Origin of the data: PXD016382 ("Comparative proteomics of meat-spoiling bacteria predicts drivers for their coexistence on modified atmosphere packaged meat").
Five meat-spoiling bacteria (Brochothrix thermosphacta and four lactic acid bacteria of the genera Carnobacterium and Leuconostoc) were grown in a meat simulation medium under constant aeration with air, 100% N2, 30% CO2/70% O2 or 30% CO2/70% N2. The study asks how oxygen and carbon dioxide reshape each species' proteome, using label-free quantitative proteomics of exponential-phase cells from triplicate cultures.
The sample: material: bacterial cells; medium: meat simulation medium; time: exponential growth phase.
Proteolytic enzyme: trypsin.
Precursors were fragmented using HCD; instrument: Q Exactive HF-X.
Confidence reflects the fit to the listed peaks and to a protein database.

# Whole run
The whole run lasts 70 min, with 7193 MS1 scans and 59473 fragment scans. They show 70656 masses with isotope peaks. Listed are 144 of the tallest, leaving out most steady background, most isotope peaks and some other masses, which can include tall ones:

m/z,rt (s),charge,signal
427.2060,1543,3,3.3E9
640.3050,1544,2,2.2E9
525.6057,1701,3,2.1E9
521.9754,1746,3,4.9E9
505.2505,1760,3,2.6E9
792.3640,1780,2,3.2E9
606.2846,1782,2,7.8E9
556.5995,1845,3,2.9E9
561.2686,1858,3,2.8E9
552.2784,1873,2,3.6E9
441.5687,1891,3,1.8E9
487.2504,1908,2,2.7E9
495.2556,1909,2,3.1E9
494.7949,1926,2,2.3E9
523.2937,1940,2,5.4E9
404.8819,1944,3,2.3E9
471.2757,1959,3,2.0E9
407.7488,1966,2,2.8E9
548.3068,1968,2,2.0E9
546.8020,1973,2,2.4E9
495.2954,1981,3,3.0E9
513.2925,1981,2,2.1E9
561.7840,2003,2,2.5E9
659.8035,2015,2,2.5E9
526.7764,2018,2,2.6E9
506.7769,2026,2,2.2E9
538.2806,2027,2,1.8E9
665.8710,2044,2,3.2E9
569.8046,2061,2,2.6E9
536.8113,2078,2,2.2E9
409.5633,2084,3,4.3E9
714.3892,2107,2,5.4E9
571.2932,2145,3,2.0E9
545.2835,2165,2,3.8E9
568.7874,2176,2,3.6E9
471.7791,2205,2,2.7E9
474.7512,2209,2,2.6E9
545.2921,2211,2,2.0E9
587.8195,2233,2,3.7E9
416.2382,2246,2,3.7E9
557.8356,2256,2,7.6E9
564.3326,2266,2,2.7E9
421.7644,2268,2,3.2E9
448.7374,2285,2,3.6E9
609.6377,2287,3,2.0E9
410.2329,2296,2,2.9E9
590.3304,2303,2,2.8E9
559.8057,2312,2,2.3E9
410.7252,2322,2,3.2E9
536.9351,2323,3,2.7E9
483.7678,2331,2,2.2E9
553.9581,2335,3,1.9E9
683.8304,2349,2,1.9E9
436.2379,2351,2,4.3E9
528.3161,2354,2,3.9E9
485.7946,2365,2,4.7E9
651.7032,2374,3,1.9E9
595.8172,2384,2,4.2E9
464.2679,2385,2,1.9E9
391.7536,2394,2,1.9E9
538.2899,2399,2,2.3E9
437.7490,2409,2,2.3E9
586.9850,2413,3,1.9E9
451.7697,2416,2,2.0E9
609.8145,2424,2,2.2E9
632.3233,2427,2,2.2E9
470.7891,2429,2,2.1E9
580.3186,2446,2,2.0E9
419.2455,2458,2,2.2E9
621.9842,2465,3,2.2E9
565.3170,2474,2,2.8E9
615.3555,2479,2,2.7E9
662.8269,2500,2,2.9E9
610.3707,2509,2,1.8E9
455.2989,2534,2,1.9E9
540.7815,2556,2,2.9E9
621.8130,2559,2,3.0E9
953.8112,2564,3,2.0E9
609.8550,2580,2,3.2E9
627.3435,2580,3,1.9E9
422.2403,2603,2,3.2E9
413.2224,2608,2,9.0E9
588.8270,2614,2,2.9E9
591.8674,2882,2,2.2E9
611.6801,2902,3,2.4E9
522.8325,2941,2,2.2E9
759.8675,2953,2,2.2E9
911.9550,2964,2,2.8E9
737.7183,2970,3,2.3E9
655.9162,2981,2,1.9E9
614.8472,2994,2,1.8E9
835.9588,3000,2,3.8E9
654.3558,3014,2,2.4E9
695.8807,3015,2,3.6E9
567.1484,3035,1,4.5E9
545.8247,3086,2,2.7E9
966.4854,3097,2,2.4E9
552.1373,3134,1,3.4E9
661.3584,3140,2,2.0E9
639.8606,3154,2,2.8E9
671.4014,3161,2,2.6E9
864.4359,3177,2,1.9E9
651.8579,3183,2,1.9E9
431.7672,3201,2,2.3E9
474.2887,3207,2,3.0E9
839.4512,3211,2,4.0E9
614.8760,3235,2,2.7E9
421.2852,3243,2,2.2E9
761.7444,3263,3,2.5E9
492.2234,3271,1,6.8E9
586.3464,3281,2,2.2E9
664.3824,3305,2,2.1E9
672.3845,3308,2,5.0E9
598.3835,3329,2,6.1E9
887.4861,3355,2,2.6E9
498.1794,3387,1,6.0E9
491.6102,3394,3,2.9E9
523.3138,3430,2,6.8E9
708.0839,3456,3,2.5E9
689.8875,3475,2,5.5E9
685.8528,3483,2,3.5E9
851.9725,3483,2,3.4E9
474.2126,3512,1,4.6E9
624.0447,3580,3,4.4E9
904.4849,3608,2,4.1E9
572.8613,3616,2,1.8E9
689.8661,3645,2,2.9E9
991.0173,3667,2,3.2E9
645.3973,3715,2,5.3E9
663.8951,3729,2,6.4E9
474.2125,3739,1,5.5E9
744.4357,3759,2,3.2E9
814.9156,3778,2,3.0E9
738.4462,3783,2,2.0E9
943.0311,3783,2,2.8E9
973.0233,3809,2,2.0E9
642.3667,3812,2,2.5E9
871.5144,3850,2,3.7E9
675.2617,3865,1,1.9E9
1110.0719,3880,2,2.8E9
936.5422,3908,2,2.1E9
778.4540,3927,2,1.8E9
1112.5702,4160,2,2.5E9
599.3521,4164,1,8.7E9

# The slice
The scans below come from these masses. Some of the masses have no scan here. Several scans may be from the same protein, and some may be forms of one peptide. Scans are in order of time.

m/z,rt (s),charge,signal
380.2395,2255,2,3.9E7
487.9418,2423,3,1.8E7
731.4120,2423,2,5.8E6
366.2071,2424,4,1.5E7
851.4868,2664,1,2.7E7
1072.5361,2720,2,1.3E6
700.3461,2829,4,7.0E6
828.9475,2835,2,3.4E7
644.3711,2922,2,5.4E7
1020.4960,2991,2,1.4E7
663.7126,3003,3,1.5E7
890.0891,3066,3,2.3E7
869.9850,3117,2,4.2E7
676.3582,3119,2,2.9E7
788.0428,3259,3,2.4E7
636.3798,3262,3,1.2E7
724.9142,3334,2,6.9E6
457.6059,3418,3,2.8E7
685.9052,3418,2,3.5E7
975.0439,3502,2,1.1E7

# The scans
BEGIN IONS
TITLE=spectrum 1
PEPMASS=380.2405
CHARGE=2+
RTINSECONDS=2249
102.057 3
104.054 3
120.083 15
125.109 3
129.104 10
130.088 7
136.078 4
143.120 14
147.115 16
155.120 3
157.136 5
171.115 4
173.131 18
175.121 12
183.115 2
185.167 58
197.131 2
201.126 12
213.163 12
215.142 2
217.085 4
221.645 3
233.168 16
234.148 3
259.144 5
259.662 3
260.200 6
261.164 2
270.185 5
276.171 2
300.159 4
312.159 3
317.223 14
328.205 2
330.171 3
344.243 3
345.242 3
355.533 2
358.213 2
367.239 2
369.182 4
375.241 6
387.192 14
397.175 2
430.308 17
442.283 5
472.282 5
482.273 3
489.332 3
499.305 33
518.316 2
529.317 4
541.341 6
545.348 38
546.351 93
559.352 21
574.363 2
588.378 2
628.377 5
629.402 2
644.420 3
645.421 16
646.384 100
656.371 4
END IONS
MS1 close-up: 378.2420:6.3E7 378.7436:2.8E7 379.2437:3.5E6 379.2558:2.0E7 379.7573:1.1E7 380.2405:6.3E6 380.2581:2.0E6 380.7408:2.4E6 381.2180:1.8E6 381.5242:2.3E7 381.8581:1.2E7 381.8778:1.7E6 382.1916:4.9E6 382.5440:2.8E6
Suggested sequence: LSELGIK
ID confidence: near certain
Next best: none close
Protein: Alpha-keto-acid decarboxylase (CKN69_04060, A0A7Z8D0E1)
Ion assignments:
mz,ion
147.115,y1
260.200,y2
317.223,y3
430.308,y4
559.352,y5
646.384,y6
201.126,b2
330.171,b3
129.104,y1-H2O
130.088,y1-NH3
541.341,y5-H2O
628.377,y6-H2O
183.115,b2-H2O
312.159,b3-H2O
173.131,a2
300.159,internal-ELG
387.192,internal-SELG
102.057,E immonium

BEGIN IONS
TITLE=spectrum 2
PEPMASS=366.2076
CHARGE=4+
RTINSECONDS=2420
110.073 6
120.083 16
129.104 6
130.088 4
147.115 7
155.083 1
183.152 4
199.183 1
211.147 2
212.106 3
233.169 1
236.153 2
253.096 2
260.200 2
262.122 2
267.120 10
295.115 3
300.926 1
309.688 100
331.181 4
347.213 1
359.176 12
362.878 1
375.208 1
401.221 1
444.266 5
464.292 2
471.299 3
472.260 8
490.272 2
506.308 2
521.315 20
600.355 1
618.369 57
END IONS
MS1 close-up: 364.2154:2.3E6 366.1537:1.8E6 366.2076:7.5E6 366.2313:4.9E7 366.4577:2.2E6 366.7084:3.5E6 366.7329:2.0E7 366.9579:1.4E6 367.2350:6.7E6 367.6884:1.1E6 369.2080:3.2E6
Suggested sequence: FLDHIVEHPNLK
ID confidence: very likely
Next best: none close
Protein: Alpha-keto-acid decarboxylase (CKN69_04060, A0A7Z8D0E1)
Ion assignments:
mz,ion
147.115,y1
260.200,y2
471.299,y4
236.153,y4^2
362.878,y9^3
401.221,y10^3
129.104,y1-H2O
130.088,y1-NH3
233.169,a2
110.073,H immonium
120.083,F immonium
Likely co-fragmented peptide: IPGGFIK/2 at m/z 366.23, with b2 211.147, y4 464.292, b5 472.260, y5 521.315, y6 618.369

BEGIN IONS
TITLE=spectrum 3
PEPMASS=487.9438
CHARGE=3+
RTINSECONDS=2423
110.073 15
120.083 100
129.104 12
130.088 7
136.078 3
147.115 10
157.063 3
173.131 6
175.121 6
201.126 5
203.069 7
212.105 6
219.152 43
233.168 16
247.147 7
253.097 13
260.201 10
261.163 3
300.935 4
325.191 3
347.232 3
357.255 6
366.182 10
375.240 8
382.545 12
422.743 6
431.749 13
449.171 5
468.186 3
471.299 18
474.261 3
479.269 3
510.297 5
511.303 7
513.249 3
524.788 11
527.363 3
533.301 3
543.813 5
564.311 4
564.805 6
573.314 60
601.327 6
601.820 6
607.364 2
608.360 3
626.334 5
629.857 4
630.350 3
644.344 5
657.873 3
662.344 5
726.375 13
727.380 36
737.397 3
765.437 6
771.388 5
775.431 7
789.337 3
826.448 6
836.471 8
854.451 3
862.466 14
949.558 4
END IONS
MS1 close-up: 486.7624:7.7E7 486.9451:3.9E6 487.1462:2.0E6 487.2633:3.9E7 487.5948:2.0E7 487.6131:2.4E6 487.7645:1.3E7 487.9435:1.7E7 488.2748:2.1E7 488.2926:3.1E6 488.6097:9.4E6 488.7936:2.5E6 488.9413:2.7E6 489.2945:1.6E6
Same neutral mass as scan 2, in a different charge state and at about the same time. Shared peaks include scan 2's y1, y2 and y4.
Suggested sequence: FLDHIVEHPNLK
ID confidence: very likely
Next best: none close
Protein: Alpha-keto-acid decarboxylase (CKN69_04060, A0A7Z8D0E1)
Ion assignments:
mz,ion
147.115,y1
260.201,y2
471.299,y4
608.360,y5
737.397,y6
836.471,y7
949.558,y8
543.813,y9^2
601.327,y10^2
657.873,y11^2
261.163,b2
513.249,b4
626.334,b5
854.451,b7
129.104,y1-H2O
130.088,y1-NH3
233.168,a2
325.191,internal-PNL
366.182,internal-LDH
479.269,internal-LDHI
110.073,H immonium
120.083,F immonium

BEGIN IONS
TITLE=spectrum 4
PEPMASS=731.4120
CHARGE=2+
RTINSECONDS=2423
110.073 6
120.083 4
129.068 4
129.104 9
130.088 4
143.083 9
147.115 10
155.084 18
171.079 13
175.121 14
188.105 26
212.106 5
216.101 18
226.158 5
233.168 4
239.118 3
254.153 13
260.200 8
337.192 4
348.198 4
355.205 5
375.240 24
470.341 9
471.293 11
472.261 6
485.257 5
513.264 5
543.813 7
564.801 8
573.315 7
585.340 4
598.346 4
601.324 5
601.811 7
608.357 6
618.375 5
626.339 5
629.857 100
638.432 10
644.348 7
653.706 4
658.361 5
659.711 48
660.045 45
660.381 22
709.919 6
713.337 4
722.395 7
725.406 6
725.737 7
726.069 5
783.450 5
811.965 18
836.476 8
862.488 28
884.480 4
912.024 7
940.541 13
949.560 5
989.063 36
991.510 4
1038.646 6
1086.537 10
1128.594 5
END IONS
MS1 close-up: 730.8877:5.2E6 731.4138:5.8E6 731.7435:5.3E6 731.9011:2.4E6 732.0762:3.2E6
Same neutral mass as scan 3, in a different charge state and at about the same time. Shared peaks include that scan's y1, y2, y4, y5, y7, y8, y9^2 and y10^2.
Suggested sequence: FLDHIVEHPNLK
ID confidence: very likely
Next best: none close
Protein: Alpha-keto-acid decarboxylase (CKN69_04060, A0A7Z8D0E1)
Ion assignments:
mz,ion
147.115,y1
260.200,y2
471.293,y4
608.357,y5
836.476,y7
949.560,y8
543.813,y9^2
601.324,y10^2
626.339,b5
725.406,b6
991.510,b8
601.811,b10^2
658.361,b11^2
129.104,y1-H2O
130.088,y1-NH3
233.168,a2
348.198,a3
598.346,a5
722.395,parent-H2O^2
110.073,H immonium
120.083,F immonium

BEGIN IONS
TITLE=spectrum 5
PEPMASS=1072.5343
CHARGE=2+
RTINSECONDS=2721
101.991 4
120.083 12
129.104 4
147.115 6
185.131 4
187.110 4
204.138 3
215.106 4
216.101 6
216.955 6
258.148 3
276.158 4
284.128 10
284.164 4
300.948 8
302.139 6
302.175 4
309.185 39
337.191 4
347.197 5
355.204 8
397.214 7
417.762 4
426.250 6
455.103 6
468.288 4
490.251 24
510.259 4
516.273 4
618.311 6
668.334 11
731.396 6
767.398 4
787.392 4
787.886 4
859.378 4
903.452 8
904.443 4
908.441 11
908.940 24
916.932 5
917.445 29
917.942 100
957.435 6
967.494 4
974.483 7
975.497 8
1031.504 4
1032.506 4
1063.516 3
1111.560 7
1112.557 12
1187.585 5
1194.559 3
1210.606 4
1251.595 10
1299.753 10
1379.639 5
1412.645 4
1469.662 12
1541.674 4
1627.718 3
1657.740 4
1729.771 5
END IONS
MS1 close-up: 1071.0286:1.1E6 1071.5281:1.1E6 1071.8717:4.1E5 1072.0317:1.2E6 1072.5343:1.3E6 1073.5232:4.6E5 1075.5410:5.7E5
Suggested sequence: ALTSIDYQGYQGDIQPM(+15.99)AR via the M+1 peak
ID confidence: very likely
Next best: none close
Protein: Alpha-keto-acid decarboxylase (CKN69_04060, A0A7Z8D0E1)
Ion assignments:
mz,ion
490.251,y4
618.311,y5
731.396,y6
903.452,y8
1031.504,y9
1194.559,y10
1251.595,y11
1379.639,y12
1657.740,y14
185.131,b2
1112.557,b10
1412.645,b13
426.250,y4-CH4SO
355.204,b4-H2O
468.288,b5-H2O
1063.516,parent-NH3^2
1032.506,y9+i

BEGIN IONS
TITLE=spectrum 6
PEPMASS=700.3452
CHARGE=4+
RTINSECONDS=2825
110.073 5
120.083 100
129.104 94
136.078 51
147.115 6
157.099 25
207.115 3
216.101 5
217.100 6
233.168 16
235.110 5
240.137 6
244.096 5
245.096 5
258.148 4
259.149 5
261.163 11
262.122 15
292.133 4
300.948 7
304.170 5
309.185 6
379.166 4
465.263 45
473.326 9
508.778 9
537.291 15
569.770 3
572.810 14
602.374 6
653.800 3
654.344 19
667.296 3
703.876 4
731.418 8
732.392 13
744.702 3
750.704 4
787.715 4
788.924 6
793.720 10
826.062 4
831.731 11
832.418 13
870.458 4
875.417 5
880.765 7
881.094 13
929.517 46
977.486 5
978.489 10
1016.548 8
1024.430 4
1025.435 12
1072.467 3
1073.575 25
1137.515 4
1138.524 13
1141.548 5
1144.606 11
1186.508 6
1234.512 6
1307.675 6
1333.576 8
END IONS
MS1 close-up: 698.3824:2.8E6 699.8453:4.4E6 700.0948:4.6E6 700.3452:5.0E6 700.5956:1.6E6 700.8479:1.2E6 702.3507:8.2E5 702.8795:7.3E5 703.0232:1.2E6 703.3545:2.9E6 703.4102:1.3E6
Suggested sequence: GVFNEEDEHYLGVYAGSPTEEGLRK via the M+2 peak
ID confidence: near certain
Next best: none close
Protein: Alpha-keto-acid decarboxylase (CKN69_04060, A0A7Z8D0E1)
Ion assignments:
mz,ion
147.115,y1
473.326,y4
602.374,y5
731.418,y6
929.517,y8
465.263,y8^2
1016.548,y9
508.778,y9^2
1073.575,y10
537.291,y10^2
1144.606,y11
572.810,y11^2
1307.675,y12
654.344,y12^2
703.876,y13^2
732.392,y14^2
788.924,y15^2
870.458,y16^2
750.704,y20^3
793.720,y21^3
831.731,y22^3
880.765,y23^3
157.099,b2
304.170,b3
1333.576,b11
667.296,b11^2
129.104,a2
207.115,internal-YA-CO
216.101,internal-AGS
235.110,internal-YA
244.096,internal-NE
262.122,internal-FN
292.133,internal-YAG
379.166,internal-YAGS
110.073,H immonium
120.083,F immonium
136.078,Y immonium
881.094,y23^3+i

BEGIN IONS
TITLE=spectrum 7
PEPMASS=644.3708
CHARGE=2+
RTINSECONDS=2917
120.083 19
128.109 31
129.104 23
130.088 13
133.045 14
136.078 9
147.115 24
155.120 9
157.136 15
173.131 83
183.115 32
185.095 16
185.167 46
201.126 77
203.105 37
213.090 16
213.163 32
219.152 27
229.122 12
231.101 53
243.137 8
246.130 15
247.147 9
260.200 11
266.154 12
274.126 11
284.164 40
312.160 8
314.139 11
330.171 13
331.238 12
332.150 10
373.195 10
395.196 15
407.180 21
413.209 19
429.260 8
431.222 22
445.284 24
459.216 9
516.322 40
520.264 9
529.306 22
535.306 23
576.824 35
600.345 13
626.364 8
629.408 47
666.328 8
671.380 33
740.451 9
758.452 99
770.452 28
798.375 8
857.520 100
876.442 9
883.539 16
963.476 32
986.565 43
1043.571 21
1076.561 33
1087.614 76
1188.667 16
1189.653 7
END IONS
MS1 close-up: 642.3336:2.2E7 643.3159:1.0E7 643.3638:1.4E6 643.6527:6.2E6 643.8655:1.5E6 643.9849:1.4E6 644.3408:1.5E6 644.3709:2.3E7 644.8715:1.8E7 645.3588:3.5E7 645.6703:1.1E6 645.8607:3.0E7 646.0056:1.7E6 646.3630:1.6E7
Suggested sequence: VTTEVELANALK
ID confidence: near certain
Next best: none close
Protein: Alpha-keto-acid decarboxylase (CKN69_04060, A0A7Z8D0E1)
Ion assignments:
mz,ion
147.115,y1
260.200,y2
331.238,y3
445.284,y4
516.322,y5
629.408,y6
758.452,y7
857.520,y8
429.260,y8^2
986.565,y9
1087.614,y10
1188.667,y11
201.126,b2
431.222,b4
129.104,y1-H2O
130.088,y1-NH3
535.306,y10-H2O^2
183.115,b2-H2O
284.164,b3-H2O
413.209,b4-H2O
173.131,a2
185.095,internal-TT-H2O
203.105,internal-TT
213.090,internal-TE-H2O
229.122,internal-EV
231.101,internal-TE
243.137,internal-EL
312.160,internal-TEV-H2O
314.139,internal-TTE-H2O
330.171,internal-TEV
332.150,internal-TTE
459.216,internal-TEVE
Likely co-fragmented peptide: FVC(+57.02)LVAAPEGVK/2 at m/z 645.36, with b2 247.147, b3 407.180, b4 520.264, y5 529.306, y6 600.345, y7 671.380, y8 770.452, y9 883.539, y10 1043.571

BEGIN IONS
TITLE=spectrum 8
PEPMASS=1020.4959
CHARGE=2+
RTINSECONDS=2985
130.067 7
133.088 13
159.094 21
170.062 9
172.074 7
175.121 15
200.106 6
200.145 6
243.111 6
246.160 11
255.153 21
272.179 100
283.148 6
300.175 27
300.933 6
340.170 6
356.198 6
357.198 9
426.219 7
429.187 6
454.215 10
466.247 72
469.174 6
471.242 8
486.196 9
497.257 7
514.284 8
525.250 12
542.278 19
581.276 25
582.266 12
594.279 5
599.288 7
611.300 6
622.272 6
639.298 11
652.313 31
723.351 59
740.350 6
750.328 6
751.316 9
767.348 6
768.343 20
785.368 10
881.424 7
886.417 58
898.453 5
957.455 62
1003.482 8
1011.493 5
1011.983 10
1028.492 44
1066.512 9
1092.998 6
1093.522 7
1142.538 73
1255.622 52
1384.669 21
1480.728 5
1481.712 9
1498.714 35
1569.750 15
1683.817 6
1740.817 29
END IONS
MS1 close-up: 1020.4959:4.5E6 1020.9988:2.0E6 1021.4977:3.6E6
Suggested sequence: WIGNANELNAAYAADGYAR
ID confidence: near certain
Next best: none close
Protein: Alpha-keto-acid decarboxylase (CKN69_04060, A0A7Z8D0E1)
Ion assignments:
mz,ion
175.121,y1
246.160,y2
466.247,y4
581.276,y5
652.313,y6
723.351,y7
886.417,y8
957.455,y9
1028.492,y10
1142.538,y11
1255.622,y12
1384.669,y13
1498.714,y14
1569.750,y15
1740.817,y17
300.175,b2
357.198,b3
471.242,b4
542.278,b5
785.368,b7
898.453,b8
454.215,b4-NH3
525.250,b5-NH3
639.298,b6-NH3
768.343,b7-NH3
881.424,b8-NH3
1066.512,b10-NH3
272.179,a2
514.284,a5
1011.493,parent-H2O^2
1011.983,parent-NH3^2
172.074,internal-GN
243.111,internal-GNA
356.198,internal-IGNA
159.094,W immonium

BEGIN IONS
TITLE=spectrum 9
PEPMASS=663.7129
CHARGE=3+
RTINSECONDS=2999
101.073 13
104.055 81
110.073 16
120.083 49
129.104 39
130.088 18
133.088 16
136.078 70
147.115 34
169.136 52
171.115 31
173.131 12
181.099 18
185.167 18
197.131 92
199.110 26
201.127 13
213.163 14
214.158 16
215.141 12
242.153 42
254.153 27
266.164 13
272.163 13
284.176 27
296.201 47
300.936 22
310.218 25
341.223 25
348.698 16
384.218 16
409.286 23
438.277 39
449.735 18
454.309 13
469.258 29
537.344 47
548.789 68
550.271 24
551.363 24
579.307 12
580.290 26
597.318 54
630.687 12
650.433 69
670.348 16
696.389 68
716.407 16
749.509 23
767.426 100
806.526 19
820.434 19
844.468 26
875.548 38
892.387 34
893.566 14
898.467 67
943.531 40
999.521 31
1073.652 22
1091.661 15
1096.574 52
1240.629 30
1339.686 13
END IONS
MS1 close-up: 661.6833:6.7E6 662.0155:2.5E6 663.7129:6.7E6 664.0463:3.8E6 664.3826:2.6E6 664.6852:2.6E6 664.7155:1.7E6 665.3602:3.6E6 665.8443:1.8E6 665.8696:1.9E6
Suggested sequence: VPVIQIVGSPTMAVQNAHK
ID confidence: very likely
Next best: PVVIQIVGSPTMAVQNAHK (long shot)
These differ by one swap of neighbours.
Protein: Alpha-keto-acid decarboxylase (CKN69_04060, A0A7Z8D0E1)
Ion assignments for the first candidate:
mz,ion
147.115,y1
284.176,y2
469.258,y4
597.318,y5
696.389,y6
348.698,y6^2
767.426,y7
384.218,y7^2
898.467,y8
449.735,y8^2
999.521,y9
1096.574,y10
548.789,y10^2
1240.629,y12
1339.686,y13
670.348,y13^2
630.687,y18^3
197.131,b2
296.201,b3
409.286,b4
537.344,b5
650.433,b6
749.509,b7
806.526,b8
893.566,b9
1091.661,b11
129.104,y1-H2O
130.088,y1-NH3
266.164,y2-H2O
580.290,y5-NH3
875.548,b9-H2O
1073.652,b11-H2O
169.136,a2
171.115,internal-AV
181.099,internal-PT-H2O
185.167,internal-VI-CO
199.110,internal-PT
213.163,internal-VI
214.158,internal-IQ-CO
242.153,internal-IQ
310.218,internal-PVI
341.223,internal-VIQ
438.277,internal-PVIQ
454.309,internal-VIQI
551.363,internal-PVIQI
101.073,Q immonium
104.055,M immonium
110.073,H immonium

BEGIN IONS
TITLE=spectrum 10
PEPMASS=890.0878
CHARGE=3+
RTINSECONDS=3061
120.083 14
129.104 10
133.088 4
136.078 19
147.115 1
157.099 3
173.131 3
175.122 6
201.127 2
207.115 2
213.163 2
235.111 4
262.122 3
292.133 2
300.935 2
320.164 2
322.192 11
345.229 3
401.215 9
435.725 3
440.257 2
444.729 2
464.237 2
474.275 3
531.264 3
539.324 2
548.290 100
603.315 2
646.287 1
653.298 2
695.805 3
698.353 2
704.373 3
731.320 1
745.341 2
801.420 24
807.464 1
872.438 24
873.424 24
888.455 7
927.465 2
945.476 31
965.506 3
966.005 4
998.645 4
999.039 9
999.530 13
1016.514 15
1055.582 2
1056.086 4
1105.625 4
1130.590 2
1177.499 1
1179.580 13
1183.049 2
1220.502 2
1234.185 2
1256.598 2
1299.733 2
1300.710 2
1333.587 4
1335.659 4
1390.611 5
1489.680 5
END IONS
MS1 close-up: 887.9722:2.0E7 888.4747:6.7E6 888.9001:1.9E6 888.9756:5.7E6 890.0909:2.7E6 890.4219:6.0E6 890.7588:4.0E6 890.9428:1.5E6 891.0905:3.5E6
Suggested sequence: GVFNEEDEHYLGVYAGSPTEEGLR
ID confidence: near certain
Next best: none close
Protein: Alpha-keto-acid decarboxylase (CKN69_04060, A0A7Z8D0E1)
Ion assignments:
mz,ion
175.122,y1
345.229,y3
474.275,y4
603.315,y5
704.373,y6
801.420,y7
401.215,y7^2
888.455,y8
444.729,y8^2
945.476,y9
1016.514,y10
1179.580,y11
1183.049,y21^2
157.099,b2
1220.502,b10
1333.587,b11
1390.611,b12
695.805,b12^2
1489.680,b13
745.341,b13^2
435.725,y8-H2O^2
927.465,y9-H2O
464.237,y9-H2O^2
129.104,a2
207.115,internal-YA-CO
235.111,internal-YA
262.122,internal-FN
292.133,internal-YAG
320.164,internal-GVY
120.083,F immonium
136.078,Y immonium

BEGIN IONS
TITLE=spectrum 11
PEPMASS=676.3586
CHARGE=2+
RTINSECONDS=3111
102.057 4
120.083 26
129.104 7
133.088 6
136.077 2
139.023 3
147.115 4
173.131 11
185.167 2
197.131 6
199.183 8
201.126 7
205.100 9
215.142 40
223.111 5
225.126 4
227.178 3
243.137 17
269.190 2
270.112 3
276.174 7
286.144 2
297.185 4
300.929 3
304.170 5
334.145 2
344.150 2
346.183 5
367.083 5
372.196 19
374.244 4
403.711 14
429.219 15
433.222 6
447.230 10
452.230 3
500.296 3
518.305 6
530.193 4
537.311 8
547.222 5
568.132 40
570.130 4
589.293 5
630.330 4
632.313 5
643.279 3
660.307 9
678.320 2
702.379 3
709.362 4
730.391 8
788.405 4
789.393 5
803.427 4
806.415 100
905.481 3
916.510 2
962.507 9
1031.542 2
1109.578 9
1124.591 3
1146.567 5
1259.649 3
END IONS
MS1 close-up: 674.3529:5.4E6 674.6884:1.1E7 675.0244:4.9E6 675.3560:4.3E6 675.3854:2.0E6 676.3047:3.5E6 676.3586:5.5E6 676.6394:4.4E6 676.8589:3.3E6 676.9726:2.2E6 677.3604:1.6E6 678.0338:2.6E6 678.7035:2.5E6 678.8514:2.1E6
Suggested sequence: EIFGVPGDYNLK
ID confidence: near certain
Next best: none close
Protein: Alpha-keto-acid decarboxylase (CKN69_04060, A0A7Z8D0E1)
Ion assignments:
mz,ion
147.115,y1
374.244,y3
537.311,y4
709.362,y6
806.415,y7
403.711,y7^2
905.481,y8
962.507,y9
1109.578,y10
243.137,b2
447.230,b4
129.104,y1-H2O
346.183,y6-H2O^2
788.405,y7-H2O
789.393,y7-NH3
225.126,b2-H2O
372.196,b3-H2O
429.219,b4-H2O
102.057,a1
215.142,a2
197.131,internal-VP
205.100,internal-FG
270.112,internal-PGD
304.170,internal-FGV
547.222,internal-PGDYN
660.307,internal-PGDYNL
120.083,F immonium
136.077,Y immonium

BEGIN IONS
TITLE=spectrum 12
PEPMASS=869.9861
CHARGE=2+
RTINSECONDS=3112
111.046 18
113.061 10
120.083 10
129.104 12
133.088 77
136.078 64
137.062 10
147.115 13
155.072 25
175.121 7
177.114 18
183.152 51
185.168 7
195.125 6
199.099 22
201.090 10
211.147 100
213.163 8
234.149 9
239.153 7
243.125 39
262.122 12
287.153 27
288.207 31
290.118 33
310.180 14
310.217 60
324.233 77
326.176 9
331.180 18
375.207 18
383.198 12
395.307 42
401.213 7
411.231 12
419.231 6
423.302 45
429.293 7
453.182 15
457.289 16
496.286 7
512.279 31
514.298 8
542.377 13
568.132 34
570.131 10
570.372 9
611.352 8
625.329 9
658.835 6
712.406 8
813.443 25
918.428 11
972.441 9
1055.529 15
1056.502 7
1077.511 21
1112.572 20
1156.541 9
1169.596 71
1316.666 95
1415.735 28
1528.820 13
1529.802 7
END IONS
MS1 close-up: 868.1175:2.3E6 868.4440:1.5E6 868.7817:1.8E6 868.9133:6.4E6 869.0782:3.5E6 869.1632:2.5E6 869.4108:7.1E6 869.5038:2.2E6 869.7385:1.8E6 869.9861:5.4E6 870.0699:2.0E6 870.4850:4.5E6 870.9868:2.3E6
Suggested sequence: LPLVFGGSQQTVTTYK
ID confidence: near certain
Next best: none close
Protein: Alpha-keto-acid decarboxylase (CKN69_04060, A0A7Z8D0E1)
Ion assignments:
mz,ion
147.115,y1
310.180,y2
411.231,y3
512.279,y4
611.352,y5
1112.572,y10
1169.596,y11
1316.666,y12
658.835,y12^2
1415.735,y13
1528.820,y14
813.443,y15^2
211.147,b2
324.233,b3
423.302,b4
570.372,b5
129.104,y1-H2O
183.152,a2
395.307,a4
542.377,a5
185.168,internal-LV-CO
213.163,internal-LV
262.122,internal-FGG
310.217,internal-PLV
457.289,internal-PLVF
120.083,F immonium
136.078,Y immonium

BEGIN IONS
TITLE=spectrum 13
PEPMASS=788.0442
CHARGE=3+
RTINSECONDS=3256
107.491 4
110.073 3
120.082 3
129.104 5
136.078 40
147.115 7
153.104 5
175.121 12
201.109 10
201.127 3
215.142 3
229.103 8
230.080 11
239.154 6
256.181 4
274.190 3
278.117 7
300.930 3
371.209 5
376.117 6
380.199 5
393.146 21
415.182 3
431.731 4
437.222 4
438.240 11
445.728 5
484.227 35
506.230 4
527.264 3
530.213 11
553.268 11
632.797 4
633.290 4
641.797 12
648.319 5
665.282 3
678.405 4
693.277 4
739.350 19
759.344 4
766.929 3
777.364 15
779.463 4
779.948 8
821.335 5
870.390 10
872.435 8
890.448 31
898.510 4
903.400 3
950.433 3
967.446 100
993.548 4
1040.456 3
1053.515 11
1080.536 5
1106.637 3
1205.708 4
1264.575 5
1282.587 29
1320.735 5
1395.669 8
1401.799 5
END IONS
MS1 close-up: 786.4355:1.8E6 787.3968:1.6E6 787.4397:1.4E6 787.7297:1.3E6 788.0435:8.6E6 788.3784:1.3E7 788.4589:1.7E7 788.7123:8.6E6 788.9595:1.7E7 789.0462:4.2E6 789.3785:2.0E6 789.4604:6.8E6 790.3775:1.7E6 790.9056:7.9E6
Suggested sequence: EIHGPNELYNDIPMWDYQK
ID confidence: toss-up
Next best: EIHGPNEIYNDIPMWDYQK (toss-up)
Leucine and isoleucine cannot be told apart here.
Protein: Alpha-keto-acid decarboxylase (CKN69_04060, A0A7Z8D0E1)
Ion assignments for the first candidate:
mz,ion
147.115,y1
438.240,y3
553.268,y4
739.350,y5
870.390,y6
967.446,y7
484.227,y7^2
1080.536,y8
380.199,b3
437.222,b4
648.319,b6
777.364,b7
890.448,b8
445.728,b8^2
1053.515,b9
527.264,b9^2
1282.587,b11
641.797,b11^2
1395.669,b12
129.104,y1-H2O
872.435,b8-H2O
1264.575,b11-H2O
632.797,b11-H2O^2
633.290,b11-NH3^2
215.142,a2
201.109,internal-PM-CO
229.103,internal-PM
230.080,internal-ND
278.117,internal-YN
393.146,internal-YND
506.230,internal-LYND
530.213,internal-PMWD
693.277,internal-PMWDY
821.335,internal-PMWDYQ
110.073,H immonium
136.078,Y immonium
Likely co-fragmented peptide: VRDVLSVENYLLR/2 at m/z 788.46, with y1 175.121, b2 256.181, b3 371.209, y5 678.405, b8 898.510, y8 993.548, y9 1106.637, y10 1205.708, y11 1320.735, b12 1401.799

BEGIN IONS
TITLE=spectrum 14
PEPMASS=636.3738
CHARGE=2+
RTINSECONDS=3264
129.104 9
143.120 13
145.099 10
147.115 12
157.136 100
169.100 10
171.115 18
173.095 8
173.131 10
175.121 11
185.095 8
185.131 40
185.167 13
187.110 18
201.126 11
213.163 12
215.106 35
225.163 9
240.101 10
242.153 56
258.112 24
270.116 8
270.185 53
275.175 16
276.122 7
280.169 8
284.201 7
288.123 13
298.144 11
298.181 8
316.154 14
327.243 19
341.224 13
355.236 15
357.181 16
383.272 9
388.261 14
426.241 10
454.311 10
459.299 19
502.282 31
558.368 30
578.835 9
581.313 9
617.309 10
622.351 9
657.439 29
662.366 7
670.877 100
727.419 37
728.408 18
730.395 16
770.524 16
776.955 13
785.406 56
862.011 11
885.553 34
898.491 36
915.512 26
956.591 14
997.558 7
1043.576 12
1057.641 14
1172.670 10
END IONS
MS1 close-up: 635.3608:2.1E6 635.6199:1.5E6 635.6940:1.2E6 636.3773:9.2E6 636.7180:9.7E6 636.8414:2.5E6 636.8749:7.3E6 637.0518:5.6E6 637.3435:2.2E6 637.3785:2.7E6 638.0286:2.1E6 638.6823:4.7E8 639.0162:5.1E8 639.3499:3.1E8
Suggested sequence: VDTADLVVALGAK
ID confidence: near certain
Next best: none close
Protein: Alpha-keto-acid decarboxylase (CKN69_04060, A0A7Z8D0E1)
Ion assignments:
mz,ion
147.115,y1
275.175,y3
388.261,y4
459.299,y5
558.368,y6
657.439,y7
770.524,y8
885.553,y9
956.591,y10
1057.641,y11
1172.670,y12
215.106,b2
316.154,b3
129.104,y1-H2O
201.126,y2-NH3
298.144,b3-H2O
187.110,a2
270.185,internal-VVA
284.201,internal-VAL
288.123,internal-DTA
341.224,internal-VALG
383.272,internal-LVVA
Likely co-fragmented peptide: AIGLVLPSLQGKLDGAAQR/3 at m/z 636.38, with y1 175.121, b2 185.131, b3 242.153, b4 355.236, b5 454.311, y5 502.282, y6 617.309, y7 730.395, y9 915.512, y10 1043.576

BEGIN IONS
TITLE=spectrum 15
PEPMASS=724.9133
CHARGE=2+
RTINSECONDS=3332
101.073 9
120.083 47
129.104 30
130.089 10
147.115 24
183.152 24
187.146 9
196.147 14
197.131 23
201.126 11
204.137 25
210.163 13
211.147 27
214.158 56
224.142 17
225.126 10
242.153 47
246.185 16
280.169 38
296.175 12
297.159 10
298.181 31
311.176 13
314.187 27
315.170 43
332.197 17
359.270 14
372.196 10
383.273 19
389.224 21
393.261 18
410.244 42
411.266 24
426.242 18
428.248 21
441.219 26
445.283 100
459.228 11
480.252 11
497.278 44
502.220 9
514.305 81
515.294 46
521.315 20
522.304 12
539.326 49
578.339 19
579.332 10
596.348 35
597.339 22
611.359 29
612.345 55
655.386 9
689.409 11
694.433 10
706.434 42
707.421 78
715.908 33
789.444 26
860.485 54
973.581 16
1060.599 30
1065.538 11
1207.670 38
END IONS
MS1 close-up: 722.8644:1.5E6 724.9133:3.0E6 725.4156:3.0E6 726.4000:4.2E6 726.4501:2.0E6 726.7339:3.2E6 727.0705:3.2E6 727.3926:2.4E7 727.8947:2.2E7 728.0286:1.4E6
Suggested sequence: QLFSLASDEVIVK
ID confidence: near certain
Next best: none close
Protein: Alpha-keto-acid decarboxylase (CKN69_04060, A0A7Z8D0E1)
Ion assignments:
mz,ion
147.115,y1
246.185,y2
359.270,y3
789.444,y7
860.485,y8
1060.599,y10
1207.670,y11
242.153,b2
389.224,b3
129.104,y1-H2O
130.089,y1-NH3
224.142,b2-H2O
225.126,b2-NH3
372.196,b3-NH3
459.228,b4-NH3
101.073,a1
214.158,a2
715.908,parent-H2O^2
120.083,F immonium

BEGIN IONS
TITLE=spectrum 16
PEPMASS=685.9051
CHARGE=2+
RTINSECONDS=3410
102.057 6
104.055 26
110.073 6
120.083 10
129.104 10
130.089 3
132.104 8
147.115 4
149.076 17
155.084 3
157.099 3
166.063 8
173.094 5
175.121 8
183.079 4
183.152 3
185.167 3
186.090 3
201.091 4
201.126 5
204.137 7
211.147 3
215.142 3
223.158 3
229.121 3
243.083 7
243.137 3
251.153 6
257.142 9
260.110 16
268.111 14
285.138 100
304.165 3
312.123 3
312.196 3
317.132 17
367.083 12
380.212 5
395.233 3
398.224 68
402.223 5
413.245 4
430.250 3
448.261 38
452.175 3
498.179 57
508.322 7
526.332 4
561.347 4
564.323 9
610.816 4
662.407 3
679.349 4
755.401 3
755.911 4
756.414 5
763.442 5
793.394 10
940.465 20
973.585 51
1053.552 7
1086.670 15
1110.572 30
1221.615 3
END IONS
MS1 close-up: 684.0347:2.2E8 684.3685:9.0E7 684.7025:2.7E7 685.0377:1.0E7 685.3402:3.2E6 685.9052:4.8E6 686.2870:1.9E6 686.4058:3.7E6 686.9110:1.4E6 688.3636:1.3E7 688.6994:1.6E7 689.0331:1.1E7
Suggested sequence: FHLPITTLPFGK
ID confidence: near certain
Next best: none close
Protein: Alpha-keto-acid decarboxylase (CKN69_04060, A0A7Z8D0E1)
Ion assignments:
mz,ion
147.115,y1
204.137,y2
448.261,y4
561.347,y5
763.442,y7
973.585,y9
1086.670,y10
285.138,b2
398.224,b3
129.104,y1-H2O
130.089,y1-NH3
430.250,y4-H2O
380.212,b3-H2O
257.142,a2
183.152,internal-LP-CO
211.147,internal-LP
215.142,internal-IT
223.158,internal-HL-CO
251.153,internal-HL
312.196,internal-PIT
413.245,internal-PITT
526.332,internal-PITTL
110.073,H immonium
120.083,F immonium
Likely co-fragmented peptide: MQGLFNDFIER/2 at m/z 685.34, with y1 175.121, b2 260.110, y2 304.165, b3 317.132, y4 564.323, y5 679.349, y6 793.394, y7 940.465, y8 1053.552, y9 1110.572

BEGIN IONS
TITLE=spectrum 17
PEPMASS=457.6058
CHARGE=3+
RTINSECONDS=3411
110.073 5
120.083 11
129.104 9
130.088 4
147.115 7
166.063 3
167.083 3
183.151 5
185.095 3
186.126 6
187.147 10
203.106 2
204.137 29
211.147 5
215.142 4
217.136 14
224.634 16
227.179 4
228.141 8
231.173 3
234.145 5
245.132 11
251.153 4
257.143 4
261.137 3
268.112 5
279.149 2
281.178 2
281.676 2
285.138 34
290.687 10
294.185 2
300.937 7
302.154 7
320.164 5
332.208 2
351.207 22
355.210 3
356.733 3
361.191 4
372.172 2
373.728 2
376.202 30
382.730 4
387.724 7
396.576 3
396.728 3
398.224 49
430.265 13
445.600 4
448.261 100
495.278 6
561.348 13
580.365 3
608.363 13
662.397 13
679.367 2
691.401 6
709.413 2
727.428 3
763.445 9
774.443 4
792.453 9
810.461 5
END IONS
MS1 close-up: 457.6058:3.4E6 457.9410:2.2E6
Same neutral mass as scan 16, at another charge and at about the same time. Recurring here: scan 16's b2, b3, y1, y2, y4, y5 and y7.
Suggested sequence: FHLPITTLPFGK
ID confidence: near certain
Next best: none close
Protein: Alpha-keto-acid decarboxylase (CKN69_04060, A0A7Z8D0E1)
Ion assignments:
mz,ion
147.115,y1
204.137,y2
351.207,y3
448.261,y4
224.634,y4^2
561.348,y5
281.178,y5^2
662.397,y6
763.445,y7
285.138,b2
398.224,b3
495.278,b4
608.363,b5
709.413,b6
355.210,b6^2
810.461,b7
129.104,y1-H2O
130.088,y1-NH3
186.126,y2-H2O
691.401,b6-H2O
792.453,b7-H2O
396.728,b7-H2O^2
257.143,a2
580.365,a5
183.151,internal-LP-CO
185.095,internal-TT-H2O
187.147,internal-IT-CO
203.106,internal-TT
211.147,internal-LP
215.142,internal-IT
217.136,internal-PF-CO
245.132,internal-PF
251.153,internal-HL
302.154,internal-PFG
110.073,H immonium
120.083,F immonium

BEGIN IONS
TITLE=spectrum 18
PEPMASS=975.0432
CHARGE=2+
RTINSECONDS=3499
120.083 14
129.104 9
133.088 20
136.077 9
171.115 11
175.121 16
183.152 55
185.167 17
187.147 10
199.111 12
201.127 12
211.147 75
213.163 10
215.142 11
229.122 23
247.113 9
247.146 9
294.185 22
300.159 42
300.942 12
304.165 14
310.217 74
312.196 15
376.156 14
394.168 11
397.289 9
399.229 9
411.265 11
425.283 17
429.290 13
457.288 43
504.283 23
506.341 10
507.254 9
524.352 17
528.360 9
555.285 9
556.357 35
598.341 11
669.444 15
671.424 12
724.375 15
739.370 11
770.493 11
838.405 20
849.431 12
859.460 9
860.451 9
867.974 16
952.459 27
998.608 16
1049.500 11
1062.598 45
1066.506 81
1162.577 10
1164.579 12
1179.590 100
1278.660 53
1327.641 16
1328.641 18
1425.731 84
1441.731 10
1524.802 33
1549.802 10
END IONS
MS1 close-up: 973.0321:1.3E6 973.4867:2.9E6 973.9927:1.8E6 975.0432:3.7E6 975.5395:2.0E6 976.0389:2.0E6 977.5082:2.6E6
Suggested sequence: LTPIVFVINNNGYTVER
ID confidence: near certain
Next best: none close
Protein: Alpha-keto-acid decarboxylase (CKN69_04060, A0A7Z8D0E1)
Ion assignments:
mz,ion
175.121,y1
304.165,y2
504.283,y4
724.375,y6
952.459,y8
1066.506,y9
1179.590,y10
1278.660,y11
1425.731,y12
1524.802,y13
867.974,y15^2
215.142,b2
312.196,b3
425.283,b4
524.352,b5
671.424,b6
770.493,b7
859.460,y15-NH3^2
294.185,b3-H2O
506.341,b5-H2O
187.147,a2
397.289,a4
171.115,internal-TP-CO
183.152,internal-PI-CO
185.167,internal-IV-CO
199.111,internal-TP
201.127,internal-TV
211.147,internal-PI
213.163,internal-IV
229.122,internal-VE
247.146,internal-VF
310.217,internal-PIV
411.265,internal-TPIV
457.288,internal-PIVF
556.357,internal-PIVFV
669.444,internal-PIVFVI
120.083,F immonium
136.077,Y immonium

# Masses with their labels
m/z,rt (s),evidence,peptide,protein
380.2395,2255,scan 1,LSELGIK,Alpha-keto-acid decarboxylase (A0A7Z8D0E1)
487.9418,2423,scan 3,FLDHIVEHPNLK,Alpha-keto-acid decarboxylase (A0A7Z8D0E1)
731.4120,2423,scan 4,FLDHIVEHPNLK,Alpha-keto-acid decarboxylase (A0A7Z8D0E1)
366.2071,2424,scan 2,FLDHIVEHPNLK,Alpha-keto-acid decarboxylase (A0A7Z8D0E1)
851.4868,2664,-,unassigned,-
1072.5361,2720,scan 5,ALTSIDYQGYQGDIQPM(+15.99)AR via the M+1 peak,Alpha-keto-acid decarboxylase (A0A7Z8D0E1)
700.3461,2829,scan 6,GVFNEEDEHYLGVYAGSPTEEGLRK via the M+2 peak,Alpha-keto-acid decarboxylase (A0A7Z8D0E1)
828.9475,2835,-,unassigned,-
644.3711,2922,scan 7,VTTEVELANALK,Alpha-keto-acid decarboxylase (A0A7Z8D0E1)
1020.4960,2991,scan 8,WIGNANELNAAYAADGYAR,Alpha-keto-acid decarboxylase (A0A7Z8D0E1)
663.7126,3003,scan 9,VPVIQIVGSPTMAVQNAHK,Alpha-keto-acid decarboxylase (A0A7Z8D0E1)
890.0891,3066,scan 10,GVFNEEDEHYLGVYAGSPTEEGLR,Alpha-keto-acid decarboxylase (A0A7Z8D0E1)
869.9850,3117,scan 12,LPLVFGGSQQTVTTYK,Alpha-keto-acid decarboxylase (A0A7Z8D0E1)
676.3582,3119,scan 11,EIFGVPGDYNLK,Alpha-keto-acid decarboxylase (A0A7Z8D0E1)
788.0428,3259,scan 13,EIHGPNELYNDIPMWDYQK (I or L uncertain),Alpha-keto-acid decarboxylase (A0A7Z8D0E1)
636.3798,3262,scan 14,VDTADLVVALGAK,Alpha-keto-acid decarboxylase (A0A7Z8D0E1)
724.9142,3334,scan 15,QLFSLASDEVIVK,Alpha-keto-acid decarboxylase (A0A7Z8D0E1)
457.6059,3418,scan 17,FHLPITTLPFGK,Alpha-keto-acid decarboxylase (A0A7Z8D0E1)
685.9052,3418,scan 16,FHLPITTLPFGK,Alpha-keto-acid decarboxylase (A0A7Z8D0E1)
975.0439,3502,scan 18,LTPIVFVINNNGYTVER,Alpha-keto-acid decarboxylase (A0A7Z8D0E1)

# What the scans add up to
- Scans 1, 2, 3, 4, 5, 6, 7, 8, 9, 10, 11, 12, 13, 14, 15, 16, 17 and 18: 15 peptides of Alpha-keto-acid decarboxylase (CKN69_04060, A0A7Z8D0E1). These scans cover residues 12-61, 91-109, 232-268, 270-282, 299-311, 326-344 and 448-511 of its 548 residues.